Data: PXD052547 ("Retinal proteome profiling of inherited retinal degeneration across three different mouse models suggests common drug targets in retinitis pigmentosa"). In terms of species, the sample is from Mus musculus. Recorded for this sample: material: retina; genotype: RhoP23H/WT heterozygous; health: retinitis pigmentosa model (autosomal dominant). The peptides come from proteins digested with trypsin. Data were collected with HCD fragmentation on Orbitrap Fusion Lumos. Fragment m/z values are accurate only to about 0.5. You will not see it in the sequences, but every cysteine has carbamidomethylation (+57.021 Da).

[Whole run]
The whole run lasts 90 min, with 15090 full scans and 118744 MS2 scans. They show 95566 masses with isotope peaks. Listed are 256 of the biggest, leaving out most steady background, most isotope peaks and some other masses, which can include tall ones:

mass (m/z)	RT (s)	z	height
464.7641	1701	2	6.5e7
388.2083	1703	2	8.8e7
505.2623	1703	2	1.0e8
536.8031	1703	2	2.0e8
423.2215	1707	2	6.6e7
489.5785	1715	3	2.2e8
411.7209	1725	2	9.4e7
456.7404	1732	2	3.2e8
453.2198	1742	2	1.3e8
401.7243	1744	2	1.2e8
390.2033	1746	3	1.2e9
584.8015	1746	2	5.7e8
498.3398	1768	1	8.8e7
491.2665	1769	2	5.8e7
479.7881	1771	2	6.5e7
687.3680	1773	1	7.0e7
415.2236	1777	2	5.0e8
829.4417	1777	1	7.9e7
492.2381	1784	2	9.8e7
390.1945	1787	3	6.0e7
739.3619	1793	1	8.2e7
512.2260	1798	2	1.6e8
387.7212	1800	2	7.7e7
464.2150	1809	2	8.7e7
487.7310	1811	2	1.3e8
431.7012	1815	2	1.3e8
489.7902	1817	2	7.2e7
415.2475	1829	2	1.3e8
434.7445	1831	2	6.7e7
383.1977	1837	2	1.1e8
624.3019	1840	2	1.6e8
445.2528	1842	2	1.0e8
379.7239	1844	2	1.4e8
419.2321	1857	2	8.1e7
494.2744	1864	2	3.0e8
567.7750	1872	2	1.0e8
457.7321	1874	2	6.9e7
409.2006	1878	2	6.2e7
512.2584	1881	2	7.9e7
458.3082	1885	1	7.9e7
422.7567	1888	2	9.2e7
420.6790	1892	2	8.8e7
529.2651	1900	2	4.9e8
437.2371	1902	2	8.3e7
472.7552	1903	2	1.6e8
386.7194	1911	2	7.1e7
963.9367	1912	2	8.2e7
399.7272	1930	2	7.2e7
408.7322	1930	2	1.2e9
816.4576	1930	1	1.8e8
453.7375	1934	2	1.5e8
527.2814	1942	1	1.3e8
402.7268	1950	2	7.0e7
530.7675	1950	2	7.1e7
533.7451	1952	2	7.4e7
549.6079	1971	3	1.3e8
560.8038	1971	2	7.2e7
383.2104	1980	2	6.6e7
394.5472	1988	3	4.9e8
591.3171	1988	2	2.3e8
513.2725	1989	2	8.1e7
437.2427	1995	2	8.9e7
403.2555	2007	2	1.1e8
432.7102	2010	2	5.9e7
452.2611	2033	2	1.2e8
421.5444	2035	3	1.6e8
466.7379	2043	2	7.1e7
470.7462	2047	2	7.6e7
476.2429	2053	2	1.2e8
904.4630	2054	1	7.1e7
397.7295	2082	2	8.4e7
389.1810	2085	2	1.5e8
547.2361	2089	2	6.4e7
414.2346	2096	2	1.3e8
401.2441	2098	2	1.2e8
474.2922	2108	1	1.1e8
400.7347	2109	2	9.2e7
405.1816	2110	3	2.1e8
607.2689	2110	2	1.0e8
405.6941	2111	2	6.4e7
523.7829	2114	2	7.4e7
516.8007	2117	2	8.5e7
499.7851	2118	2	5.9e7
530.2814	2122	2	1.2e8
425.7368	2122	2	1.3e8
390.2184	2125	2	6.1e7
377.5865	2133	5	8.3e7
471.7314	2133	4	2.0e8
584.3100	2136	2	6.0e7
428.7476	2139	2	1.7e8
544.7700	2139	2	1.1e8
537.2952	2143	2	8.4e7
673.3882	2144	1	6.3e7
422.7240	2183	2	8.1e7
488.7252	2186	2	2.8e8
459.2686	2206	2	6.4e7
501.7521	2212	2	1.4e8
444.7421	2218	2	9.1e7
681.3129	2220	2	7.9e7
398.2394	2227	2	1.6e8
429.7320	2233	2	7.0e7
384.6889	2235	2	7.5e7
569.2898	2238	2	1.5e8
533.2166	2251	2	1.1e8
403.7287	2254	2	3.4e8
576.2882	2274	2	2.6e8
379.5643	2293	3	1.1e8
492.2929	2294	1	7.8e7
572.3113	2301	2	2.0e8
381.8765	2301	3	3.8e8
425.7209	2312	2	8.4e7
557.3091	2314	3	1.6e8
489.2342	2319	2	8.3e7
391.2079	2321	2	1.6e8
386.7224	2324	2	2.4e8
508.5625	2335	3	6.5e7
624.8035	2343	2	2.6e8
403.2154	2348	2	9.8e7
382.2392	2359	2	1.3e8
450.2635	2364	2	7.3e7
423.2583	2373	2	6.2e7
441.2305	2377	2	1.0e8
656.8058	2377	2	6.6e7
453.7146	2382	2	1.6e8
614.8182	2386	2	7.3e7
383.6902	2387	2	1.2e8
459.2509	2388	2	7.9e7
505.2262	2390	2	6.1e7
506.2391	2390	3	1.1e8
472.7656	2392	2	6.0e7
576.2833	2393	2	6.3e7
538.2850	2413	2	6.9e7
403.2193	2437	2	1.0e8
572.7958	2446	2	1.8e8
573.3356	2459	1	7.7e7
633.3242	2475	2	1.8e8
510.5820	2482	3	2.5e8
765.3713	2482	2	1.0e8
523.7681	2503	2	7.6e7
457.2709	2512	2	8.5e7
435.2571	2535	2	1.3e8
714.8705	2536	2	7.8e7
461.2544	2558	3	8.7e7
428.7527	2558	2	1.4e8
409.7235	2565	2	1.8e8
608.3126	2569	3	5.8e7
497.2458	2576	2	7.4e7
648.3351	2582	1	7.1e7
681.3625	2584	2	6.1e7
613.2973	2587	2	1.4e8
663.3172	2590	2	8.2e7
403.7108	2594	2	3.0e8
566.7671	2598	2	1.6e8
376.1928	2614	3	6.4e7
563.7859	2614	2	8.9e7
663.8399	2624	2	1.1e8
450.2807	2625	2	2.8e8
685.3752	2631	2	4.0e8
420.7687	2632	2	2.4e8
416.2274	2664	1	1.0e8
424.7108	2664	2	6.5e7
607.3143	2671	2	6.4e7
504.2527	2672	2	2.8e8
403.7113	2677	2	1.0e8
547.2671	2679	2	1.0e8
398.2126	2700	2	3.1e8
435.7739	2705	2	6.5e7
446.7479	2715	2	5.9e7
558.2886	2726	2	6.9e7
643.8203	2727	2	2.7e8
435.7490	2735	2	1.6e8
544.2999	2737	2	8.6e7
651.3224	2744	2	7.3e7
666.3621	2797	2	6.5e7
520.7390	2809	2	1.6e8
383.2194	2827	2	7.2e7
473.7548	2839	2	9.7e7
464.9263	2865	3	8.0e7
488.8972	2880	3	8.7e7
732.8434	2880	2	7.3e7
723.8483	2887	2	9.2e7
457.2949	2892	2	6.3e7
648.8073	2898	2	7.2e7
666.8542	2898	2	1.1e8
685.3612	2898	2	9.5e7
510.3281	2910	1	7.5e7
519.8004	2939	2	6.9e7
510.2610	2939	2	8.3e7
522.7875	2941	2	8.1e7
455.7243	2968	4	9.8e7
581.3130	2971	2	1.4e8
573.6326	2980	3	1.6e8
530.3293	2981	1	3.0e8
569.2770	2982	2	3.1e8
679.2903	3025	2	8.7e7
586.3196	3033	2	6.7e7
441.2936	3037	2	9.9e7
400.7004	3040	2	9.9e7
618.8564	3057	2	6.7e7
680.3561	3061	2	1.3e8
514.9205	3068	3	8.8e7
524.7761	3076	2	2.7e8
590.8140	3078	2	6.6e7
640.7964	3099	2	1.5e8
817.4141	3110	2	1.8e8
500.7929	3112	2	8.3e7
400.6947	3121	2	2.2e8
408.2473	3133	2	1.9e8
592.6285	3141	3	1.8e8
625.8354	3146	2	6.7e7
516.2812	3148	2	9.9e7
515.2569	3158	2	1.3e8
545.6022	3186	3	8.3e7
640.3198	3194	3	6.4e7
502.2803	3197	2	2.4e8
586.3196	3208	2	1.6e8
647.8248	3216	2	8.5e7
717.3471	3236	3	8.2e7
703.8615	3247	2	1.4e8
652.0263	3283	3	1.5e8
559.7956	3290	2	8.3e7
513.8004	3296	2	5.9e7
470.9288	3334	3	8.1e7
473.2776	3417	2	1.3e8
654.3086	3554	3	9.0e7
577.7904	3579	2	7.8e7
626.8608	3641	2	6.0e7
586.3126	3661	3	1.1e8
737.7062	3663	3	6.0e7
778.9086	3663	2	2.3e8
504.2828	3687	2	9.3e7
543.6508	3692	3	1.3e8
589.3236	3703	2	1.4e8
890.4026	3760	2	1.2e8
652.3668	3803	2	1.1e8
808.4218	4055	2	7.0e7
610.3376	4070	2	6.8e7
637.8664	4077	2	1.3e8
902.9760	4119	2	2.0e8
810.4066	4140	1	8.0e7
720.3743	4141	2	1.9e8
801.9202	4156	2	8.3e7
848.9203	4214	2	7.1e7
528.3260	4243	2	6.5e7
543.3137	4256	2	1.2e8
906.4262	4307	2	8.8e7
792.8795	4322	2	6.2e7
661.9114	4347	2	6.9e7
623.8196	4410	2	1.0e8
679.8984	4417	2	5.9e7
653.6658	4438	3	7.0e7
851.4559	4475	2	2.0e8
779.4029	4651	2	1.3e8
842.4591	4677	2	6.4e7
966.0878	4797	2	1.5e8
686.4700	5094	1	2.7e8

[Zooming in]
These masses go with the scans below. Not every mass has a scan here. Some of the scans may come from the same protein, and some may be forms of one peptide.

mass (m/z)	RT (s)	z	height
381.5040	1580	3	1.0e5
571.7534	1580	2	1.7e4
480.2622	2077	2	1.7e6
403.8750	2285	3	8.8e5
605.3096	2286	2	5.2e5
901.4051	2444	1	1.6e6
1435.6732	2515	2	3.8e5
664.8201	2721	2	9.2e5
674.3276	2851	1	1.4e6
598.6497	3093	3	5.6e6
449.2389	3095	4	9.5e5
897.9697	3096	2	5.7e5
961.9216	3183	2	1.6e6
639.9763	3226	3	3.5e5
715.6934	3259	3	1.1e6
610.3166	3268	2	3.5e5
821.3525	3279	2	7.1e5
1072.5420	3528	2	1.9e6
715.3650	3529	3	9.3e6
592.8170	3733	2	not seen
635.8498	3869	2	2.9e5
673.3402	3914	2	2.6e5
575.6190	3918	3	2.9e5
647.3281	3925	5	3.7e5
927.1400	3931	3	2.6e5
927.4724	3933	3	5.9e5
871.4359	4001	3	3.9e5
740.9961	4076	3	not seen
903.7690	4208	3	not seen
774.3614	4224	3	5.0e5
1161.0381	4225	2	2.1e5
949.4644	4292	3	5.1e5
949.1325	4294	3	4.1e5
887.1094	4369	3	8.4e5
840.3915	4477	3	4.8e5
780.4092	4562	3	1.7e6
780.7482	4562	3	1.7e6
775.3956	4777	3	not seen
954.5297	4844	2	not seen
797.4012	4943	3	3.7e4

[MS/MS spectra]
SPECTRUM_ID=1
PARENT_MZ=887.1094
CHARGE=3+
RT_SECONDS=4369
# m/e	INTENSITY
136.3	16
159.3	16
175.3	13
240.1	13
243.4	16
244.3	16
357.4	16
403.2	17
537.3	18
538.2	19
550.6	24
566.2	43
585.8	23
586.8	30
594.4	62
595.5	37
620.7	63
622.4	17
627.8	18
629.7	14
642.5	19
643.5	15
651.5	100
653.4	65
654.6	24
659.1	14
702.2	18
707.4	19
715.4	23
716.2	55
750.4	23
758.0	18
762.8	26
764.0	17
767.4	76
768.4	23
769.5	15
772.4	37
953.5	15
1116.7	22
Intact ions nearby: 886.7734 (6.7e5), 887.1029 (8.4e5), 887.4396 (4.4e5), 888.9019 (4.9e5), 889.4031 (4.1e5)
Ranked matches:
1) GIIQHAPNLENIELYWNSYNNR with an M+1 precursor	85%
From: Protein NDRG2 (Ndrg2, Q9QYG0)
Fragment matches:
175.3 → y1
403.2 → y3
566.2 → y4
653.4 → y5
767.4 → y6
953.5 → y7
1116.7 → y8
537.3 → b10++
594.4 → b11++
715.4 → b13++
750.4 → y6-NH3
136.3 → imm Y
159.3 → imm W
654.6 → y5 isotope
768.4 → y6 isotope

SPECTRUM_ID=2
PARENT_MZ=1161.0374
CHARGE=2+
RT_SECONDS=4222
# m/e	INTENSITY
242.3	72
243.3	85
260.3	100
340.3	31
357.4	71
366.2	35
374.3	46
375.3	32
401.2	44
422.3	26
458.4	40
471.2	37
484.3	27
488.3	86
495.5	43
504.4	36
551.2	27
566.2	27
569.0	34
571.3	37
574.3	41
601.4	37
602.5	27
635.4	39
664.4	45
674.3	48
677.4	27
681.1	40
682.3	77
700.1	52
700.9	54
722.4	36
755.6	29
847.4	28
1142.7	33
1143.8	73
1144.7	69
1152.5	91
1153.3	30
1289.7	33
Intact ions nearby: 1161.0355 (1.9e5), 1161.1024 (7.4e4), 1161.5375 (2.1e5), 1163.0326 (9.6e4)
Ranked matches:
1) LGPTSDEFGQQPSGPTSFNNQI	90%
From: Synaptoporin (Synpr, Q8BGN8)
Fragment matches:
260.3 → y2
374.3 → y3
488.3 → y4
635.4 → y5
722.4 → y6
1289.7 → y12
571.3 → b6
847.4 → b8
1152.5 → precursor-H2O++

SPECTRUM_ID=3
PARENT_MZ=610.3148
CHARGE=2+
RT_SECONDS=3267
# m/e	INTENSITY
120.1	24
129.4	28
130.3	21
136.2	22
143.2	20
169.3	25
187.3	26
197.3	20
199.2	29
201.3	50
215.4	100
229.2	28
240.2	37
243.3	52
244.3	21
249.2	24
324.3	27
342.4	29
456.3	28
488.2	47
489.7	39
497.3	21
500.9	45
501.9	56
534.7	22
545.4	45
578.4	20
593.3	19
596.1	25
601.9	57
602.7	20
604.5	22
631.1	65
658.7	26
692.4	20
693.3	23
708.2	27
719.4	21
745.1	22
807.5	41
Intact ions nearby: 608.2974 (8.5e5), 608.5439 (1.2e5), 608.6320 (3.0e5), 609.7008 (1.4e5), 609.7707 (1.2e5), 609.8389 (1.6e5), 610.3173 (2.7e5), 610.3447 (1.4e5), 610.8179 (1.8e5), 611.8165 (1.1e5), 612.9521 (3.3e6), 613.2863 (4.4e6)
Ranked matches:
1) EIVADSDVMLK	45%
From: Cytosolic 5'-nucleotidase 3A (Nt5c3a, Q9D020), if the peptide is right
Fragment matches:
692.4 → y6
807.5 → y7
489.7 → y9++
243.3 → b2
342.4 → b3
129.4 → y1-H2O
324.3 → b3-H2O
215.4 → a2

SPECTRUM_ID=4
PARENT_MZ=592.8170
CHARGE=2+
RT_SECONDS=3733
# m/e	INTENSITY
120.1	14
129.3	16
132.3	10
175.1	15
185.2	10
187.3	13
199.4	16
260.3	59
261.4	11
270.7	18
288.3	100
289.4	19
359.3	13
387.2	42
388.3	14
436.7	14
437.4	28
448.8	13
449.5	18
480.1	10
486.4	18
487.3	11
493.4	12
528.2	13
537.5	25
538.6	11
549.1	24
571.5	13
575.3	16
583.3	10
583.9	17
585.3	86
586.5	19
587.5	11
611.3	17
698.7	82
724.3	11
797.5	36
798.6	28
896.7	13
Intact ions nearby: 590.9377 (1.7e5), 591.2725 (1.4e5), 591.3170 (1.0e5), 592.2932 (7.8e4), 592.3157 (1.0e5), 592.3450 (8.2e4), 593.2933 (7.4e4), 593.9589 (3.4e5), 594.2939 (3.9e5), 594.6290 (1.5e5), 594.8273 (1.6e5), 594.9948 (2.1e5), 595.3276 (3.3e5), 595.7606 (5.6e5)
Ranked matches:
1) QMKVIGSEHR	99%
From: Leucine-rich repeat-containing protein 45 (Lrrc45, Q8CIM1)
Fragment matches:
175.1 → y1
528.2 → y4
585.3 → y5
698.7 → y6
797.5 → y7
260.3 → b2
437.4 → b8++
583.9 → precursor-H2O++
586.5 → y5 isotope

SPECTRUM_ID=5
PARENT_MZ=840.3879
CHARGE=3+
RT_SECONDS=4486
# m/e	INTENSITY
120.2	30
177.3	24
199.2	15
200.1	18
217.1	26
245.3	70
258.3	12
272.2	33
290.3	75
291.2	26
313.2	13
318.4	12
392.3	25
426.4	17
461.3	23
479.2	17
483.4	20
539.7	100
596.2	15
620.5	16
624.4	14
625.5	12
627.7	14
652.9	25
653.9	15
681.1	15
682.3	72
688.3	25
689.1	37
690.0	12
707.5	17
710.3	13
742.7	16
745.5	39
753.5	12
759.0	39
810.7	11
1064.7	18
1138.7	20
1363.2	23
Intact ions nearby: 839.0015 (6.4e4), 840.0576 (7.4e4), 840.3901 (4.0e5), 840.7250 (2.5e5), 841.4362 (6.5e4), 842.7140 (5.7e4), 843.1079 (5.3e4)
Ranked matches:
1) DEFSYQEMIANLPLCSHPNPR with an M+1 precursor	55%
2) DEFSYQEMIAN[Deamidated]LPLCSHPNPR	20%
Either deamidation, or the instrument picked a heavier isotope.
From: Spermidine synthase (Srm, Q64674), if the peptide is right
Fragment matches (best match):
272.2 → y2
483.4 → y4
620.5 → y5
707.5 → y6
539.7 → y9++
596.2 → y10++
652.9 → y11++
688.3 → y12++
810.7 → y14++
681.1 → y17+++
759.0 → y19+++
245.3 → b2
392.3 → b3
479.2 → b4
461.3 → b4-H2O
624.4 → b5-H2O
217.1 → a2
120.2 → imm F

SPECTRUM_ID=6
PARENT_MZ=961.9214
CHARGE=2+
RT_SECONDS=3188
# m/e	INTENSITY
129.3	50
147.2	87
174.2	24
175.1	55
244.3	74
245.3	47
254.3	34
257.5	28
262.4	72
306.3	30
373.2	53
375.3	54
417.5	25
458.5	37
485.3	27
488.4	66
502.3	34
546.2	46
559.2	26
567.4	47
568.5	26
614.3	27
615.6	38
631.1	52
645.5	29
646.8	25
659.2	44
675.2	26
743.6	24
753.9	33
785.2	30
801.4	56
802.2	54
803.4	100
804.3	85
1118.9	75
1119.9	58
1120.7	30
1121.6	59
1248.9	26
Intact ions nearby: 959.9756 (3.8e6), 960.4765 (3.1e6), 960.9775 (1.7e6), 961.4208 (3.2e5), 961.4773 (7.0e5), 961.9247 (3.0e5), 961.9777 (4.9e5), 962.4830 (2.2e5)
Ranked matches:
1) KGSGSEQEGEEEEGGERK with an M+1 precursor	90%
From: RNA polymerase-associated protein CTR9 homolog (Ctr9, Q62018)
Fragment matches:
147.2 → y1
675.2 → y6
417.5 → b5
803.4 → b8
785.2 → b8-H2O
546.2 → y5 or b6

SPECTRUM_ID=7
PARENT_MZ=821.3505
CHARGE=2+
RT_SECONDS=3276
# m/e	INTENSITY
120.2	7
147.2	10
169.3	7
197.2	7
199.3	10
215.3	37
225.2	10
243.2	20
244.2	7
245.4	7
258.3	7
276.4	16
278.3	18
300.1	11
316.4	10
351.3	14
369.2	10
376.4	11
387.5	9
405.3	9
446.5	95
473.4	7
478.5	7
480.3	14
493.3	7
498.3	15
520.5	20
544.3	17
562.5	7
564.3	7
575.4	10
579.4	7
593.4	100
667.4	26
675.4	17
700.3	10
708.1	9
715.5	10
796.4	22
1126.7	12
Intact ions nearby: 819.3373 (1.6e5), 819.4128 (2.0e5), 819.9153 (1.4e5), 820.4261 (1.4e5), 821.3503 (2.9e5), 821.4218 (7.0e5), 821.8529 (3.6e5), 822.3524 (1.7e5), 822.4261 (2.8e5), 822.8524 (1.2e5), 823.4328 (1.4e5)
Ranked matches:
1) ELGSECGIEFDEEK	99%
From: Dolichyl-diphosphooligosaccharide--protein glycosyltransferase 48 kDa subunit (Ddost, O54734)
Fragment matches:
147.2 → y1
276.4 → y2
405.3 → y3
520.5 → y4
667.4 → y5
796.4 → y6
1126.7 → y9
700.3 → y12++
243.2 → b2
300.1 → b3
387.5 → b4
258.3 → y2-H2O
446.5 → y7-H2O++
225.2 → b2-H2O
369.2 → b4-H2O
498.3 → b5-H2O
715.5 → b7-H2O
215.3 → a2
120.2 → imm F

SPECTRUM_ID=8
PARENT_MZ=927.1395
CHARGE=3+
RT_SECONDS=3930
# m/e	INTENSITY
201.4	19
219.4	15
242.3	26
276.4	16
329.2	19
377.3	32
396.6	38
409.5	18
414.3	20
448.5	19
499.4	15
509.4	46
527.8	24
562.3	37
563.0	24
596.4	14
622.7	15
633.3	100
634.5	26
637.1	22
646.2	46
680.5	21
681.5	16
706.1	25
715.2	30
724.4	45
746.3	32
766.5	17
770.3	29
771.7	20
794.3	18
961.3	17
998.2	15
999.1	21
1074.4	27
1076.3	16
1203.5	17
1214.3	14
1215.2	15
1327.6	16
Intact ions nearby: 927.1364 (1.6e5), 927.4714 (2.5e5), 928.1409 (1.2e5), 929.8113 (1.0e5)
Ranked matches:
1) FAAEHTIFASNTSSLQITNIANATTR	90%
From: Hydroxyacyl-coenzyme A dehydrogenase, mitochondrial (Hadh, Q61425)
Fragment matches:
377.3 → y3
562.3 → y5
633.3 → y6
746.3 → y7
961.3 → y9
329.2 → b6++
770.3 → b7
646.2 → b12++
680.5 → b13-H2O++
1074.4 → y10 or b20++
634.5 → y6 isotope

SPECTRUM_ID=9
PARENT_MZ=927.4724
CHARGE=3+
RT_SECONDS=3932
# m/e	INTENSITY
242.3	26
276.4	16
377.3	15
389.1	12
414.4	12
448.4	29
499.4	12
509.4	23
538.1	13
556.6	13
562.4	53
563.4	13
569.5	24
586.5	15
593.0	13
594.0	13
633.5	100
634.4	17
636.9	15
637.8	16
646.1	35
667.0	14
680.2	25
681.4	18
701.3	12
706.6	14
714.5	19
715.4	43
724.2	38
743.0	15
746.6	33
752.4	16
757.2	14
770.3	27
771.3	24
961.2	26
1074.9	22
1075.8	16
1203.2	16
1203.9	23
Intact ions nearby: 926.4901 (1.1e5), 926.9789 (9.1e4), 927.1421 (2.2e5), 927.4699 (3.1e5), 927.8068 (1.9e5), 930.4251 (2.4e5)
Ranked matches:
1) FAAEHTIFASNTSSLQITNIANATTR with an M+1 precursor	85%
From: Hydroxyacyl-coenzyme A dehydrogenase, mitochondrial (Hadh, Q61425)
Fragment matches:
276.4 → y2
377.3 → y3
448.4 → y4
562.4 → y5
633.5 → y6
746.6 → y7
538.1 → y10++
770.3 → b7
646.1 → b12++
752.4 → b7-H2O
724.2 → b14-H2O++
563.4 → y5 isotope
634.4 → y6 isotope

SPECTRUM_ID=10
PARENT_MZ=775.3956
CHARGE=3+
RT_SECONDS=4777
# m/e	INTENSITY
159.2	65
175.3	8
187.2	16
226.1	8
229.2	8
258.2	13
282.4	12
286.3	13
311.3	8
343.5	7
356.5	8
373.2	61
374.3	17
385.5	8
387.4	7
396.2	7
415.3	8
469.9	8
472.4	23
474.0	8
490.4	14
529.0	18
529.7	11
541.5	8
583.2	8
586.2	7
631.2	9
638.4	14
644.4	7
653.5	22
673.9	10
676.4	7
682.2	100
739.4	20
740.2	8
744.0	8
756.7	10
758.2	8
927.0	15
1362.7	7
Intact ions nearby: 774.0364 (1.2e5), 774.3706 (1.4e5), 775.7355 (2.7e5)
Ranked matches:
1) DAWVFGGIDPQSGAAVVHEIVR with an M+1 precursor	55%
2) DAWVFGGIDPQ[Deamidated]SGAAVVHEIVR	20%
Either deamidation, or the instrument picked a heavier isotope.
From: Glutamate carboxypeptidase 2 (Folh1, O35409), if the peptide is right
Fragment matches (best match):
175.3 → y1
387.4 → y3
653.5 → y5
682.2 → y13++
739.4 → y14++
927.0 → y18++
187.2 → b2
373.2 → b3
472.4 → b4
676.4 → b6
159.2 → imm W
374.3 → b3 isotope

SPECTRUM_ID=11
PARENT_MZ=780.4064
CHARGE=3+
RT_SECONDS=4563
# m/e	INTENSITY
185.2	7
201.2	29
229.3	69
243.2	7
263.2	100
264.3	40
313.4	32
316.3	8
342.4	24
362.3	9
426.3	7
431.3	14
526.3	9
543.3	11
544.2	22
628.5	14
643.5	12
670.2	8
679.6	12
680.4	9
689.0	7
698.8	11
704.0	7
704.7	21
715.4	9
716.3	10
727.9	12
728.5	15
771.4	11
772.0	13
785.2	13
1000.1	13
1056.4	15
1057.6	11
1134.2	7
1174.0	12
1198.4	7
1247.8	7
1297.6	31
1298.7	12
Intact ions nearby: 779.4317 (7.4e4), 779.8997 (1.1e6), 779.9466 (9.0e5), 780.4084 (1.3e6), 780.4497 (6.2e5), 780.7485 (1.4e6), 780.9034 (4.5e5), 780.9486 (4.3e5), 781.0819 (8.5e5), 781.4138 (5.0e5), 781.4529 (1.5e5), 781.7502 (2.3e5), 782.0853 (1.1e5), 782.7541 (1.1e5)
Ranked matches:
1) VELSDVQNPAISITDNVLHFK	90%
From: Very-long-chain (3R)-3-hydroxyacyl-CoA dehydratase 3 (Hacd3, Q8K2C9)
Fragment matches:
431.3 → y3
679.6 → y12++
727.9 → y13++
785.2 → y14++
1056.4 → y19++
704.7 → y19+++
229.3 → b2
342.4 → b3
771.4 → b7
201.2 → a2
526.3 → b5-H2O or y4-H2O
643.5 → y5 or b6

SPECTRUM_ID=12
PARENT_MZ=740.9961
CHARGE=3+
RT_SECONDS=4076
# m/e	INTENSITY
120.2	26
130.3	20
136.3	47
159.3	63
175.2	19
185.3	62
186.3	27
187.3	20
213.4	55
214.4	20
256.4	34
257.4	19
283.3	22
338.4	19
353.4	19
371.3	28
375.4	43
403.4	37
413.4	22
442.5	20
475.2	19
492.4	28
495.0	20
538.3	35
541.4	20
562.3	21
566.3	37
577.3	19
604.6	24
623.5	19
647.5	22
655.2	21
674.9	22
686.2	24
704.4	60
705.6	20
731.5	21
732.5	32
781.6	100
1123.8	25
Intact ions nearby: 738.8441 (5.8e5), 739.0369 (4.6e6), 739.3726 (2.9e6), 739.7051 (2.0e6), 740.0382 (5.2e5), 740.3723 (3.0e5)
Ranked matches:
1) RGDYPDYQQWMGFSDSIR	99%
From: Gamma-crystallin A (Cryga, P04345)
Fragment matches:
175.2 → y1
375.4 → y3
577.3 → y5
781.6 → y7
492.4 → b4
704.4 → b6
1123.8 → b9
562.3 → b9++
120.2 → imm F
136.3 → imm Y
159.3 → imm W
705.6 → b6 isotope

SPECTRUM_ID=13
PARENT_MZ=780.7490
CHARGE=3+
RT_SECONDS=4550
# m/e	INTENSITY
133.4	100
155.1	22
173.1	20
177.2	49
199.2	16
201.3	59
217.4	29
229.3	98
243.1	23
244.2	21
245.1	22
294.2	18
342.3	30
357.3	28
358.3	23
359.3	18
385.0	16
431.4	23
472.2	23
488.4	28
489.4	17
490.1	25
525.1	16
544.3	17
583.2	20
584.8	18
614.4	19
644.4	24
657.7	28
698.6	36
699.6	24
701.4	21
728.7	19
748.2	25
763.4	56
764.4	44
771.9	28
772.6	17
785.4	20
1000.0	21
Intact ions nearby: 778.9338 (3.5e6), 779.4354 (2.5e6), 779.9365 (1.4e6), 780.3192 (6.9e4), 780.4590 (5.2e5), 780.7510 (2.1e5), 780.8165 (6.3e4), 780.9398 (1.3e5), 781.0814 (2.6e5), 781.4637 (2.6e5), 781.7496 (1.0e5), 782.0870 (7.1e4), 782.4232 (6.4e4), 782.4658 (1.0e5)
Ranked matches:
1) VELSDVQNPAISITDN[Deamidated]VLHFK	40%
2) VELSDVQNPAISITDNVLHFK with an M+1 precursor	25%
Either deamidation, or the instrument picked a heavier isotope.
From: Very-long-chain (3R)-3-hydroxyacyl-CoA dehydratase 3 (Hacd3, Q8K2C9), if the peptide is right
Fragment matches (best match):
294.2 → y2
431.4 → y3
644.4 → y11++
728.7 → y13++
785.4 → y14++
1000.0 → y18++
748.2 → y20+++
229.3 → b2
342.3 → b3
201.3 → a2
544.3 → b5 or y4

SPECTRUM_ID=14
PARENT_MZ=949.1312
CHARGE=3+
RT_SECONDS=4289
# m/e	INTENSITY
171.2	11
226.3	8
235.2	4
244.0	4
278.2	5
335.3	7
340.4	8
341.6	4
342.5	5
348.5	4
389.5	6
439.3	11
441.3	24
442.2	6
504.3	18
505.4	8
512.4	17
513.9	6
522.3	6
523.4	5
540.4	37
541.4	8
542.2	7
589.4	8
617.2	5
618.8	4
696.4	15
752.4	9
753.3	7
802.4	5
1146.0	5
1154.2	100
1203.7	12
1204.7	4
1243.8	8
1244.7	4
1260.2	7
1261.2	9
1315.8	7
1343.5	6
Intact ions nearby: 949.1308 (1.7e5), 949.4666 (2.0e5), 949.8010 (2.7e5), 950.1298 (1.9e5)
Ranked matches:
1) TPQNVPYQDLPHLVNADGQYLFCR	90%
From: Monoglyceride lipase (Mgll, O35678)
Fragment matches:
335.3 → y2
1243.8 → y10
1260.2 → y21++
441.3 → b4
540.4 → b5
752.4 → b13++
171.2 → a2
512.4 → a5
442.2 → b4 isotope
541.4 → b5 isotope
1244.7 → y10 isotope

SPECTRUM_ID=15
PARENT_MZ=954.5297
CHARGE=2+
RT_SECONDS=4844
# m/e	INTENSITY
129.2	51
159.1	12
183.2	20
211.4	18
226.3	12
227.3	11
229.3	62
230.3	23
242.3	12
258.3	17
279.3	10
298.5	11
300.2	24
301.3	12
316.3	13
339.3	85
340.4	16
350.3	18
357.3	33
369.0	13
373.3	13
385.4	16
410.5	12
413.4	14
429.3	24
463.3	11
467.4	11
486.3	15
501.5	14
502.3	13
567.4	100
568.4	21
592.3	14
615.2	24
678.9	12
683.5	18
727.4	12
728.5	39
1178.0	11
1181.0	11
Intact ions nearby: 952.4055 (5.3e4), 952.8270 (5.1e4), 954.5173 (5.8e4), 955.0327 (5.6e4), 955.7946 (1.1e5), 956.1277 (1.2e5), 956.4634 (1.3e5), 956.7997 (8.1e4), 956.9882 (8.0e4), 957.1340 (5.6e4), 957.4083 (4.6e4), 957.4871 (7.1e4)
Ranked matches:
1) IGEWELIQESGVPLKPL	90%
From: Ubiquitin carboxyl-terminal hydrolase 5 (Usp5, P56399)
Fragment matches:
229.3 → y2
357.3 → y3
567.4 → y5
300.2 → b3
486.3 → b4
615.2 → b5
728.5 → b6
339.3 → y3-H2O
159.1 → imm W
568.4 → y5 isotope

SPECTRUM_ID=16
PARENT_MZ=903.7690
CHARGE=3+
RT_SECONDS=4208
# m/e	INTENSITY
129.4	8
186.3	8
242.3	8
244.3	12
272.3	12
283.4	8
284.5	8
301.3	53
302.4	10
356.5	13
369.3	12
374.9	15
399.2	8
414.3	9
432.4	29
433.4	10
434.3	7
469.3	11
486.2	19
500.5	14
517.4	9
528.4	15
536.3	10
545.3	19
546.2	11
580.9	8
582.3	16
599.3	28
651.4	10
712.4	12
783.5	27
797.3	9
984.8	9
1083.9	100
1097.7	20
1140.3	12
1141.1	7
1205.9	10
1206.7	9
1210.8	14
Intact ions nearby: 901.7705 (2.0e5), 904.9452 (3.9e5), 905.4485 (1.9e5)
Ranked matches:
1) DGLGSDNIGSRMLQAM[Oxidation]GWKEGSGLGR with an M+1 precursor	25%
2) DGLGSDNIGSRM[Oxidation]LQAMGWKEGSGLGR with an M+1 precursor	15%
Same sequence; the site is what is uncertain.
From: RNA-binding protein 10 (Rbm10, Q99KG3), if the peptide is right
Fragment matches (best match):
1140.3 → y21++
545.3 → b6

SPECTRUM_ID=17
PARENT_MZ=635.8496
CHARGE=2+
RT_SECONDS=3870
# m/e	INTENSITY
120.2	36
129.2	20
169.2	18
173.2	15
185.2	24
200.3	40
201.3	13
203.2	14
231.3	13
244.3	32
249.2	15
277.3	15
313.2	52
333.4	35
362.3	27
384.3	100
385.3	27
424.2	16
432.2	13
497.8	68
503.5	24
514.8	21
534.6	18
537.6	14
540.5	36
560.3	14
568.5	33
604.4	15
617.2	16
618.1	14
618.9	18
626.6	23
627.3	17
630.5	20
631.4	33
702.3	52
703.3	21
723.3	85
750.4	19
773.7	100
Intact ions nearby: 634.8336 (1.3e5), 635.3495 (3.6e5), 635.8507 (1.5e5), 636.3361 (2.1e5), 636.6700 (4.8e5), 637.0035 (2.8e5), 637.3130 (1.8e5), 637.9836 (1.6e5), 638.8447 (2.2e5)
Ranked matches:
1) GAALQGRGQTVGR	98%
From: Uncharacterized protein (A230083G16Rik, Q8CAE1)
Fragment matches:
432.2 → y4
560.3 → y5
773.7 → y7
129.2 → b2
200.3 → b3
313.2 → b4
424.2 → b5-NH3
627.3 → precursor-H2O++

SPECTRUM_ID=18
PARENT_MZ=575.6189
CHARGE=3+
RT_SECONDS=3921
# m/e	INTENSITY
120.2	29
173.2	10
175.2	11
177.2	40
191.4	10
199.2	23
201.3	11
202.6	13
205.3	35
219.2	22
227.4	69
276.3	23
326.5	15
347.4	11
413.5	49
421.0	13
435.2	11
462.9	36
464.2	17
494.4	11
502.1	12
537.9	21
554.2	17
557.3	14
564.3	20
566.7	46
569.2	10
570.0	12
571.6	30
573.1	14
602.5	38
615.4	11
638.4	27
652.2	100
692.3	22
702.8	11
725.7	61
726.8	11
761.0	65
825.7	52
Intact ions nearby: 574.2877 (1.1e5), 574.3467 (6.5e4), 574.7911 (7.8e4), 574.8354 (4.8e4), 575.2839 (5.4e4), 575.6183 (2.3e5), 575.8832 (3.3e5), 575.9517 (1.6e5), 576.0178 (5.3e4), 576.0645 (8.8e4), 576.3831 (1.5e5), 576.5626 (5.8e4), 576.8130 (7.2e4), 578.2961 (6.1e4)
Ranked matches:
1) GFAFVEFSHLQDATR	99%
From: RNA-binding protein 10 (Rbm10, Q99KG3)
Fragment matches:
175.2 → y1
347.4 → y3
421.0 → y7++
464.2 → y8++
537.9 → y9++
602.5 → y10++
652.2 → y11++
761.0 → y13++
205.3 → b2
177.2 → a2
494.4 → a5
276.3 → y2 or b3
725.7 → y12++ or b13++
570.0 → precursor-H2O+++
120.2 → imm F

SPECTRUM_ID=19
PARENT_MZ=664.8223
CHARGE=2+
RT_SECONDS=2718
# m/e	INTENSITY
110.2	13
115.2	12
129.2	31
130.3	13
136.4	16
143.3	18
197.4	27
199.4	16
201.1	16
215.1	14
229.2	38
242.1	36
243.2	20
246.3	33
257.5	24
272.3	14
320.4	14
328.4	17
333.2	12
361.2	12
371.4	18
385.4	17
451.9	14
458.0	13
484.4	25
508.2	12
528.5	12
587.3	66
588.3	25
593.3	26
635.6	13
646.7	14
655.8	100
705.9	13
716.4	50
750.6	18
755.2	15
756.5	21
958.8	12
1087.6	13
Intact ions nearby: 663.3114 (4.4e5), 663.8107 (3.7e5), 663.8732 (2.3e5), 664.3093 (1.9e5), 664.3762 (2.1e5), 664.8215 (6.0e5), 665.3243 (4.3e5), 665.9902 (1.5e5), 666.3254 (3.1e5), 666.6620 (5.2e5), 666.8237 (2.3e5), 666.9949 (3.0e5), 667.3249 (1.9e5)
Ranked matches:
1) AAVELEEPEDAR	99%
From: Pre-mRNA-processing factor 6 (Prpf6, Q91YR7)
Fragment matches:
246.3 → y2
361.2 → y3
587.3 → y5
716.4 → y6
1087.6 → y9
143.3 → b2
242.1 → b3
371.4 → b4
484.4 → b5
229.2 → y2-NH3
115.2 → a2
655.8 → precursor-H2O++
588.3 → y5 isotope

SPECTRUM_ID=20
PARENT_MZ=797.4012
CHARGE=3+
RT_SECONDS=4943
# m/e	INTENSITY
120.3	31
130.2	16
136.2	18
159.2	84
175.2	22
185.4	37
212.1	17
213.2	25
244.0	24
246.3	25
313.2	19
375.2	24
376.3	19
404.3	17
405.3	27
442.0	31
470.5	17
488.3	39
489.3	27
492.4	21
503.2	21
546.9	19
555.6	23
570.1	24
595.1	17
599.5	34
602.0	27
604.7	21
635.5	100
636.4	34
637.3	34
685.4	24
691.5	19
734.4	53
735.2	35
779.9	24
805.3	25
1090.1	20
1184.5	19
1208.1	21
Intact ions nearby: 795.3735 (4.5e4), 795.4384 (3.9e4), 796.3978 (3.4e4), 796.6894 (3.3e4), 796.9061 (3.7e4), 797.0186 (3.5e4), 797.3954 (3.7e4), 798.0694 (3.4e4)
Ranked matches:
1) ALQECPNSGILWSEAVFLEAR	99%
From: Pre-mRNA-processing factor 6 (Prpf6, Q91YR7)
Fragment matches:
175.2 → y1
246.3 → y2
375.2 → y3
488.3 → y4
635.5 → y5
734.4 → y6
805.3 → y7
604.7 → y10++
185.4 → b2
313.2 → b3
442.0 → b4
685.4 → b12++
120.3 → imm F
159.2 → imm W
636.4 → y5 isotope

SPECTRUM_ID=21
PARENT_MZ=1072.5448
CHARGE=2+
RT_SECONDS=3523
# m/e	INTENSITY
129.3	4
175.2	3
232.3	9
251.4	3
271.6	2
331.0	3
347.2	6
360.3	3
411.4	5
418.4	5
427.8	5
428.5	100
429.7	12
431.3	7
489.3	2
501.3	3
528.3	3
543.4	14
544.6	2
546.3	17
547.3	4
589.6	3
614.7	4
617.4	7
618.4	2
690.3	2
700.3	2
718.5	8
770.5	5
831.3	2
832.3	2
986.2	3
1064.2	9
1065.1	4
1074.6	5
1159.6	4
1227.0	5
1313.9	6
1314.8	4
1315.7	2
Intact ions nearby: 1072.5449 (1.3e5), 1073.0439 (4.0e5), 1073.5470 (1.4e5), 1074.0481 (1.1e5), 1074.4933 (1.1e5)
Ranked matches:
1) KACADATLSQITNNIDPVGR	99%
From: Guanine nucleotide-binding protein G(I)/G(S)/G(T) subunit beta-1 (Gnb1, P62874)
Fragment matches:
175.2 → y1
232.3 → y2
428.5 → y4
543.4 → y5
770.5 → y7
1313.9 → y12
360.3 → b3
431.3 → b4
546.3 → b5
617.4 → b6
718.5 → b7
1159.6 → b11
411.4 → y4-NH3
528.3 → b5-H2O
700.3 → b7-H2O
589.6 → a6
690.3 → a7
547.3 → b5 isotope
618.4 → b6 isotope
1314.8 → y12 isotope

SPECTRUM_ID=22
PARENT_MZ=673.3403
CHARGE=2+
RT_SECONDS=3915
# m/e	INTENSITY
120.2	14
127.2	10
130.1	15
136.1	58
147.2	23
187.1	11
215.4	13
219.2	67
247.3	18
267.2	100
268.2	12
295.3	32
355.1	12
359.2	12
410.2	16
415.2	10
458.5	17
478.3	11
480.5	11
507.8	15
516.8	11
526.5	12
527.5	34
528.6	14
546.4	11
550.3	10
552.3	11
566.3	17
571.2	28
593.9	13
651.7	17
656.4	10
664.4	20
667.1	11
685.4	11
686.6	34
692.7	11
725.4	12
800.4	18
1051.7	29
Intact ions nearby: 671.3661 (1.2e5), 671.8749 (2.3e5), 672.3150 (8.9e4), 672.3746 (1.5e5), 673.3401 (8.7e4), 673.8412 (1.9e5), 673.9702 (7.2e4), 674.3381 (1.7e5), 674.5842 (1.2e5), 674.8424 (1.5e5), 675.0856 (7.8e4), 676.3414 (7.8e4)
Ranked matches:
1) YMDSYDIVLVK	99%
From: Cytosolic 5'-nucleotidase 3A (Nt5c3a, Q9D020)
Fragment matches:
147.2 → y1
359.2 → y3
458.5 → y4
686.6 → y6
1051.7 → y9
526.5 → y9++
295.3 → b2
410.2 → b3
130.1 → y1-NH3
267.2 → a2
664.4 → precursor-H2O++

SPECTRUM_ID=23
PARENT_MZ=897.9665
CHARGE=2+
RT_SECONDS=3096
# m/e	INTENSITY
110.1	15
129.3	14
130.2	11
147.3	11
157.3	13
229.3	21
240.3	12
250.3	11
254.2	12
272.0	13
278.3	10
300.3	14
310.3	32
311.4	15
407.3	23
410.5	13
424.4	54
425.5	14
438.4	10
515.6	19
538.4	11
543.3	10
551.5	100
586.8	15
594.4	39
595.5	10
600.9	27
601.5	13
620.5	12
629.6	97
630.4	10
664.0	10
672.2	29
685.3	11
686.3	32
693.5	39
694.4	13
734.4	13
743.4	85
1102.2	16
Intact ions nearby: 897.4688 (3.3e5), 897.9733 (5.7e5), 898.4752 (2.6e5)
Ranked matches:
1) RPAIFTYHDVGLN[Deamidated]YK	25%
2) RPAIFTYHDVGLNYK with an M+1 precursor	20%
Either deamidation, or the instrument picked a heavier isotope.
From: Protein NDRG2 (Ndrg2, Q9QYG0), if the peptide is right
Fragment matches (best match):
147.3 → y1
310.3 → y2
538.4 → y4
254.2 → b2
438.4 → b4
551.5 → b9++
600.9 → b10++
629.6 → b11++
743.4 → b13++
407.3 → y3-H2O
410.5 → a4
129.3 → a1 or y1-H2O
686.3 → b6 or b12++
110.1 → imm H

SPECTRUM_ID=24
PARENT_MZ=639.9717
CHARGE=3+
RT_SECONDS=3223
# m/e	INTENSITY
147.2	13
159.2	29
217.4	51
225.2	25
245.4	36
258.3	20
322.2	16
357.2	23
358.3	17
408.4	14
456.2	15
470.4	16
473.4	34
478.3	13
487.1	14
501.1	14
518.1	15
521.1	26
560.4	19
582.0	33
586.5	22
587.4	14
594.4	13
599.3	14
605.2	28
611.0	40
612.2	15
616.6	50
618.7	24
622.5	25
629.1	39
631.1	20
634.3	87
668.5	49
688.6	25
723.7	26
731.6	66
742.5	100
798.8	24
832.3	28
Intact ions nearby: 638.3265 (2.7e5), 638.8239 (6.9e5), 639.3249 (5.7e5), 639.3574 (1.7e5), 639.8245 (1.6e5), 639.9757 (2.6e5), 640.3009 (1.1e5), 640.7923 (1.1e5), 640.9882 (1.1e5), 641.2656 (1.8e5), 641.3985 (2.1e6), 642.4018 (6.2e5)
Ranked matches:
1) SSM[Oxidation]LFDTMQ[Deamidated]HHLALNR	40%
2) SSM[Oxidation]LFDTMQHHLALNR with an M+1 precursor	10%
Either deamidation, or the instrument picked a heavier isotope.
From: Microtubule-associated protein 1B (Map1b, P14873), if the peptide is right
Fragment matches (best match):
473.4 → y4
586.5 → y5
742.5 → y12++
322.2 → b3
521.1 → b9-H2O++
147.2 → a2
611.0 → y15+++ or y10++
723.7 → b12++ or y6
634.3 → precursor-H2O+++

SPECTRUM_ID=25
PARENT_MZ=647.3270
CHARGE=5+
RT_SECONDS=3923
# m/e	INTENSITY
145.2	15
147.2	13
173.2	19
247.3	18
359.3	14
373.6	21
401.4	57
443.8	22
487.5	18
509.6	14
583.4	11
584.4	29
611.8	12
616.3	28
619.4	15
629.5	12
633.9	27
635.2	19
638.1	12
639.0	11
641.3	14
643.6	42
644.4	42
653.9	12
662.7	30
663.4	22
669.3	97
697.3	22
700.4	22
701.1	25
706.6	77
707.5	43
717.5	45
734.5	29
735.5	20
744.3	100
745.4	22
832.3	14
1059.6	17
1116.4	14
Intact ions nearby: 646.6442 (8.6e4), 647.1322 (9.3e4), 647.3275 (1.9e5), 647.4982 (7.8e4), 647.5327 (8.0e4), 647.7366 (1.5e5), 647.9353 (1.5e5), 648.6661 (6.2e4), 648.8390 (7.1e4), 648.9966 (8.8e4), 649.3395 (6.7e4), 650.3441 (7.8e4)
Ranked matches:
1) TAVIDHHN[Deamidated]YDVSDLGQHTLIVADTENLLK	80%
2) TAVIDHHNYDVSDLGQ[Deamidated]HTLIVADTENLLK	10%
Same sequence; the site is what is uncertain.
From: Dolichyl-diphosphooligosaccharide--protein glycosyltransferase 48 kDa subunit (Ddost, O54734)
Fragment matches (best match):
147.2 → y1
373.6 → y3
487.5 → y4
616.3 → y5
717.5 → y6
359.3 → y6++
832.3 → y7
173.2 → b2
584.4 → b10++
633.9 → b11++
669.3 → b18+++
1059.6 → b19++
1116.4 → b20++
700.4 → y6-NH3
619.4 → b6-H2O
145.2 → a2

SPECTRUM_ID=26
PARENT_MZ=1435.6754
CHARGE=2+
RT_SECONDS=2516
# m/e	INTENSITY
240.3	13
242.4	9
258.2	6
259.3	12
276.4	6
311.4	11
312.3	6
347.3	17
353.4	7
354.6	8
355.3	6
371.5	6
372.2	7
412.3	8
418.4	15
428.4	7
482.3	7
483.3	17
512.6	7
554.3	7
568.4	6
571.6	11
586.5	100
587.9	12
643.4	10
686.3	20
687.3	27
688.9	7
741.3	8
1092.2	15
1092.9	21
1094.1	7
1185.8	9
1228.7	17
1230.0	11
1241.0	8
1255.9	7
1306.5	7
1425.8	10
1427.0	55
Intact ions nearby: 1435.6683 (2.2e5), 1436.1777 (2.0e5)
Ranked matches:
1) EELQAN[Deamidated]GSAPAADKEEPASGSAATPAAAEK with an M+1 precursor	85%
From: Myristoylated alanine-rich C-kinase substrate (Marcks, P26645)
Fragment matches:
276.4 → y2
347.3 → y3
418.4 → y4
586.5 → y6
687.3 → y7
1228.7 → y14
1092.9 → y24++
1185.8 → y26++
1306.5 → y28++
259.3 → b2
372.2 → b3
571.6 → b5
686.3 → b6
1092.2 → b23++
258.2 → y2-H2O
568.4 → y6-H2O
355.3 → b3-NH3
482.3 → b4-H2O
483.3 → b4-NH3
554.3 → b5-NH3

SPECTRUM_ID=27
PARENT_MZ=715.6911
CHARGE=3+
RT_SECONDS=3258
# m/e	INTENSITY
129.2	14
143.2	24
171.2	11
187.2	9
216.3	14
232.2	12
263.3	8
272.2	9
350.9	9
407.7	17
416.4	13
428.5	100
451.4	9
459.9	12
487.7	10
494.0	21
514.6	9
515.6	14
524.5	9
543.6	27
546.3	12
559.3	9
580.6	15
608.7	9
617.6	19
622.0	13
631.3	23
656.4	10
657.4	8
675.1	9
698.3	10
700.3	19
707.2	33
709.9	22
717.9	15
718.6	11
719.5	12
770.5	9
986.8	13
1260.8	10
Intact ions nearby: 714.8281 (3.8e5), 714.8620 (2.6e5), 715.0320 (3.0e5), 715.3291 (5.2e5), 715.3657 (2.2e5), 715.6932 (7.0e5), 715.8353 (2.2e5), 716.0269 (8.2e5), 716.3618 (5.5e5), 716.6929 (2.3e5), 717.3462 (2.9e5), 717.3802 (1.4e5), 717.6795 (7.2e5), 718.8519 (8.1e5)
Compared with scan 21, the neutral mass is about 0.98 Da heavier. Shared peaks include that scan's b6, b7, y2, y4, y5 and y7.
Ranked matches:
1) KACADATLSQITN[Deamidated]NIDPVGR	65%
2) KACADATLSQ[Deamidated]ITNNIDPVGR	15%
3) KACADATLSQITNN[Deamidated]IDPVGR	10%
Same sequence; the site is what is uncertain.
From: Guanine nucleotide-binding protein G(I)/G(S)/G(T) subunit beta-1 (Gnb1, P62874)
Fragment matches (best match):
232.2 → y2
428.5 → y4
543.6 → y5
656.4 → y6
770.5 → y7
986.8 → y9
494.0 → y9++
216.3 → b4++
617.6 → b6
718.6 → b7
416.4 → b8++
459.9 → b9++
580.6 → b11++
1260.8 → b12
709.9 → precursor-H2O+++

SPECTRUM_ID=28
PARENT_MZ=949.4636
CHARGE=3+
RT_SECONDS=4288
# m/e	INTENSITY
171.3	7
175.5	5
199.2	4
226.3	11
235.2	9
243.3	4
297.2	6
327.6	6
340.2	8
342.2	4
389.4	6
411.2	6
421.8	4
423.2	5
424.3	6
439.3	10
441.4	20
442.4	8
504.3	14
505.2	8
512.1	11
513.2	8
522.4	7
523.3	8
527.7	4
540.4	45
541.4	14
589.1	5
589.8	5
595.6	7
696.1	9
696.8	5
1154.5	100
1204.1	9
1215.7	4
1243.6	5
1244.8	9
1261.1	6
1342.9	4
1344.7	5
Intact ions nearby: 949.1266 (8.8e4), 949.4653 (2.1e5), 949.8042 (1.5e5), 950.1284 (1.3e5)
Ranked matches:
1) TPQNVPYQDLPHLVNADGQYLFCR with an M+1 precursor	65%
From: Monoglyceride lipase (Mgll, O35678), if the peptide is right
Fragment matches:
175.5 → y1
595.6 → y4
1243.6 → y10
1342.9 → y11
199.2 → b2
327.6 → b3
441.4 → b4
540.4 → b5
696.1 → b12++
424.3 → b4-NH3
171.3 → a2
442.4 → b4 isotope
541.4 → b5 isotope

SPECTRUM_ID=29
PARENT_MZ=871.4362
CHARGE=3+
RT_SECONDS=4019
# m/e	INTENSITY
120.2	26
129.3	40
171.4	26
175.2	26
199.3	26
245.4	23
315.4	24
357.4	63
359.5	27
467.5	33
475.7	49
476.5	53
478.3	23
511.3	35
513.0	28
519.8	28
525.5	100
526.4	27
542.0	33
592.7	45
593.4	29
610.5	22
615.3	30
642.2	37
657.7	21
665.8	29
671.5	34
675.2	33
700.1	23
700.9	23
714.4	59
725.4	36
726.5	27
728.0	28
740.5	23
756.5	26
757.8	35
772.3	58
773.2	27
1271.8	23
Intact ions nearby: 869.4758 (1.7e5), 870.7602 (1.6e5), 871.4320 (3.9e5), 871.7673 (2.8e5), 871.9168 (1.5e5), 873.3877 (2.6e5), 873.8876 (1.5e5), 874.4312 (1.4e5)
Ranked matches:
1) MTEQHYPDPIQSFSPQSIPAPLK with an M+1 precursor	90%
From: Phosphoribosylformylglycinamidine synthase (Pfas, Q5SUR0)
Fragment matches:
357.4 → y3
525.5 → y5
725.4 → y7
592.7 → y11++
1271.8 → y12
714.4 → b12++
129.3 → y1-H2O
610.5 → b5-NH3
120.2 → imm F
526.4 → y5 isotope

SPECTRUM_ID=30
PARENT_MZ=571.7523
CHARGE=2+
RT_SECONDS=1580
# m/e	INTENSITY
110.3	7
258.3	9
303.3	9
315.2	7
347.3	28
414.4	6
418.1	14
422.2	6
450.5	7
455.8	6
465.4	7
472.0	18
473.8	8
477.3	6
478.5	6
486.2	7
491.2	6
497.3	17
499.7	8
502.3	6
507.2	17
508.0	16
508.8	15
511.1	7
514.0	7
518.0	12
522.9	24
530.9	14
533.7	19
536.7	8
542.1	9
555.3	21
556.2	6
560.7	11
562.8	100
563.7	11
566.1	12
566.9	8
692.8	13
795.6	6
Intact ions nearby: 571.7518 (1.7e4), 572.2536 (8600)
Ranked matches:
1) EASYHHDAGR	99%
From: Serine/threonine-protein phosphatase 2B catalytic subunit gamma isoform (Ppp3cc, P48455)
Fragment matches:
303.3 → y3
418.1 → y4
555.3 → y5
472.0 → y8++
507.2 → y9++
562.8 → precursor-H2O++
110.3 → imm H
556.2 → y5 isotope

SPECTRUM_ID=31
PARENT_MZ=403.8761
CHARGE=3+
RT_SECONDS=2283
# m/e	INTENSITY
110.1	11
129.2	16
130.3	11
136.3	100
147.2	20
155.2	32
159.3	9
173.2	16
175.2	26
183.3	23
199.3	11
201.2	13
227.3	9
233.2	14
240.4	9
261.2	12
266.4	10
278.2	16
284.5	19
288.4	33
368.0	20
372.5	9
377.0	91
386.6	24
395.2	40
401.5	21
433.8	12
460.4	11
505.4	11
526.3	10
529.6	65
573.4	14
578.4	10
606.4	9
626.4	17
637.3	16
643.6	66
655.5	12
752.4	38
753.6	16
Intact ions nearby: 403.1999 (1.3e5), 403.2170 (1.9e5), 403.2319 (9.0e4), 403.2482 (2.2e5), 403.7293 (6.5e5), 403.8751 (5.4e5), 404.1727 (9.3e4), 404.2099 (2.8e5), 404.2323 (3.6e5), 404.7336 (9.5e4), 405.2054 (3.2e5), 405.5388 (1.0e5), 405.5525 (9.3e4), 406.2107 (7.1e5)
Ranked matches:
1) EAGSIPEELHK	99%
From: Alpha-ketoglutarate-dependent dioxygenase FTO (Fto, Q8BGW1)
Fragment matches:
147.2 → y1
284.5 → y2
199.3 → y3++
526.3 → y4
655.5 → y5
752.4 → y6
377.0 → y6++
505.4 → y9++
201.2 → b2
278.2 → b6++
129.2 → y1-H2O
183.3 → b2-H2O
173.2 → a2 or b4++
110.1 → imm H
753.6 → y6 isotope

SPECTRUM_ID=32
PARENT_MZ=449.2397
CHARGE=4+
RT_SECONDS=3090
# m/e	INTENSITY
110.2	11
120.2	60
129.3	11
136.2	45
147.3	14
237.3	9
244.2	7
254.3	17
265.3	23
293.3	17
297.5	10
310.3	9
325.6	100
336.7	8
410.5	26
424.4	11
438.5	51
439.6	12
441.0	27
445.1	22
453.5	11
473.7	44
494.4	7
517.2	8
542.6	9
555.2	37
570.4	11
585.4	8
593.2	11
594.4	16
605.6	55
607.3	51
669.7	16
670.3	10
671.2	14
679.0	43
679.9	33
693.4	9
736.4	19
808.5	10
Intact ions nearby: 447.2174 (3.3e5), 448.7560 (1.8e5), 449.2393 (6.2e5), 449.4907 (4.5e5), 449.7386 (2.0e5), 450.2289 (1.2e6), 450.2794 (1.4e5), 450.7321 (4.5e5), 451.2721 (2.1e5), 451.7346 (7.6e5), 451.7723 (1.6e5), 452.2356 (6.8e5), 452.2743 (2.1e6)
Ranked matches:
1) RPAIFTYHDVGLNYK	99%
From: Protein NDRG2 (Ndrg2, Q9QYG0)
Fragment matches:
147.3 → y1
310.3 → y2
424.4 → y3
594.4 → y5
693.4 → y6
808.5 → y7
473.7 → y8++
555.2 → y9++
605.6 → y10++
679.0 → y11++
254.3 → b2
438.5 → b4
585.4 → b5
237.3 → b2-NH3
542.6 → b9-H2O++
129.3 → a1 or y1-H2O
293.3 → b5++ or y2-NH3
445.1 → precursor-H2O++++
110.2 → imm H
120.2 → imm F
136.2 → imm Y
439.6 → b4 isotope

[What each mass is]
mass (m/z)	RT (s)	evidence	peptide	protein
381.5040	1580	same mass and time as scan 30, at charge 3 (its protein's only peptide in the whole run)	EASYHHDAGR	Ppp3cc (rests on one peptide)
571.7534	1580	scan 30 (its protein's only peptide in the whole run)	EASYHHDAGR	Ppp3cc (rests on one peptide)
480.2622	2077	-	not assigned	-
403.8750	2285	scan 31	EAGSIPEELHK	Fto
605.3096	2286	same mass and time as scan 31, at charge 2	EAGSIPEELHK	Fto
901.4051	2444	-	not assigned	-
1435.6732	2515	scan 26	EELQAN[Deamidated]GSAPAADKEEPASGSAATPAAAEK with an M+1 precursor	Marcks
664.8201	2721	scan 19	AAVELEEPEDAR	Prpf6
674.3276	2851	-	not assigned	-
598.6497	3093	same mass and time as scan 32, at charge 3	RPAIFTYHDVGLNYK	Ndrg2
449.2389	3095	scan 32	RPAIFTYHDVGLNYK	Ndrg2
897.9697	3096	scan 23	RPAIFTYHDVGLN[Deamidated]YK (only a guess)	Ndrg2, if the peptide is right
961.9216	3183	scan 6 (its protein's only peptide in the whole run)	KGSGSEQEGEEEEGGERK with an M+1 precursor	Ctr9 (rests on one peptide)
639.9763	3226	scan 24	SSM[Oxidation]LFDTMQ[Deamidated]HHLALNR (only a guess)	Map1b, if the peptide is right
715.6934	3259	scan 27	KACADATLSQITN[Deamidated]NIDPVGR (site uncertain)	Gnb1
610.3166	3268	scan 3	EIVADSDVMLK (only a guess)	Nt5c3a, if the peptide is right
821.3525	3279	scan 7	ELGSECGIEFDEEK	Ddost
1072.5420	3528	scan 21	KACADATLSQITNNIDPVGR	Gnb1
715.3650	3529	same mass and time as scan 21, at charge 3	KACADATLSQITNNIDPVGR	Gnb1
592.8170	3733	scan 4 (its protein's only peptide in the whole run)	QMKVIGSEHR	Lrrc45 (rests on one peptide)
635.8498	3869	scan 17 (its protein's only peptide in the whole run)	GAALQGRGQTVGR	Uncharacterized protein (Q8CAE1) (rests on one peptide)
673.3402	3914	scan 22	YMDSYDIVLVK	Nt5c3a
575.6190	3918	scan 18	GFAFVEFSHLQDATR	Rbm10
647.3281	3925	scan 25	TAVIDHHN[Deamidated]YDVSDLGQHTLIVADTENLLK (site uncertain)	Ddost
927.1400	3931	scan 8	FAAEHTIFASNTSSLQITNIANATTR	Hadh
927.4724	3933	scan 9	FAAEHTIFASNTSSLQITNIANATTR with an M+1 precursor	Hadh
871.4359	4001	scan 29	MTEQHYPDPIQSFSPQSIPAPLK with an M+1 precursor	Pfas
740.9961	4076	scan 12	RGDYPDYQQWMGFSDSIR	Cryga
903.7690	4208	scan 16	DGLGSDNIGSRMLQAM[Oxidation]GWKEGSGLGR with an M+1 precursor (only a guess)	Rbm10, if the peptide is right
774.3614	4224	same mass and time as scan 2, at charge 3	LGPTSDEFGQQPSGPTSFNNQI	Synpr
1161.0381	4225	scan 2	LGPTSDEFGQQPSGPTSFNNQI	Synpr
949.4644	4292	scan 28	TPQNVPYQDLPHLVNADGQYLFCR with an M+1 precursor (uncertain)	Mgll, if the peptide is right
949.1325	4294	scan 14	TPQNVPYQDLPHLVNADGQYLFCR	Mgll
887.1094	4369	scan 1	GIIQHAPNLENIELYWNSYNNR with an M+1 precursor	Ndrg2
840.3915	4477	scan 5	DEFSYQEMIANLPLCSHPNPR with an M+1 precursor (uncertain)	Srm, if the peptide is right
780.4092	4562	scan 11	VELSDVQNPAISITDNVLHFK	Hacd3
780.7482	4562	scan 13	VELSDVQNPAISITDN[Deamidated]VLHFK (only a guess)	Hacd3, if the peptide is right
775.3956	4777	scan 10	DAWVFGGIDPQSGAAVVHEIVR with an M+1 precursor (uncertain)	Folh1, if the peptide is right
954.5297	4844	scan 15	IGEWELIQESGVPLKPL	Usp5
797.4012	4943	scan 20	ALQECPNSGILWSEAVFLEAR	Prpf6

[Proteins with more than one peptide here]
- Scans 1 and 32: 2 peptides of Protein NDRG2 (Ndrg2, Q9QYG0). These scans cover residues 62-76 and 219-240 of its 371 residues. Scan 23 may belong here too.
- Scans 7 and 25: 2 peptides of Dolichyl-diphosphooligosaccharide--protein glycosyltransferase 48 kDa subunit (Ddost, O54734). These scans cover residues 125-167 of its 441 residues.
- Scans 19 and 20: 2 peptides of Pre-mRNA-processing factor 6 (Prpf6, Q91YR7). These scans cover residues 409-420 and 803-823 of its 941 residues.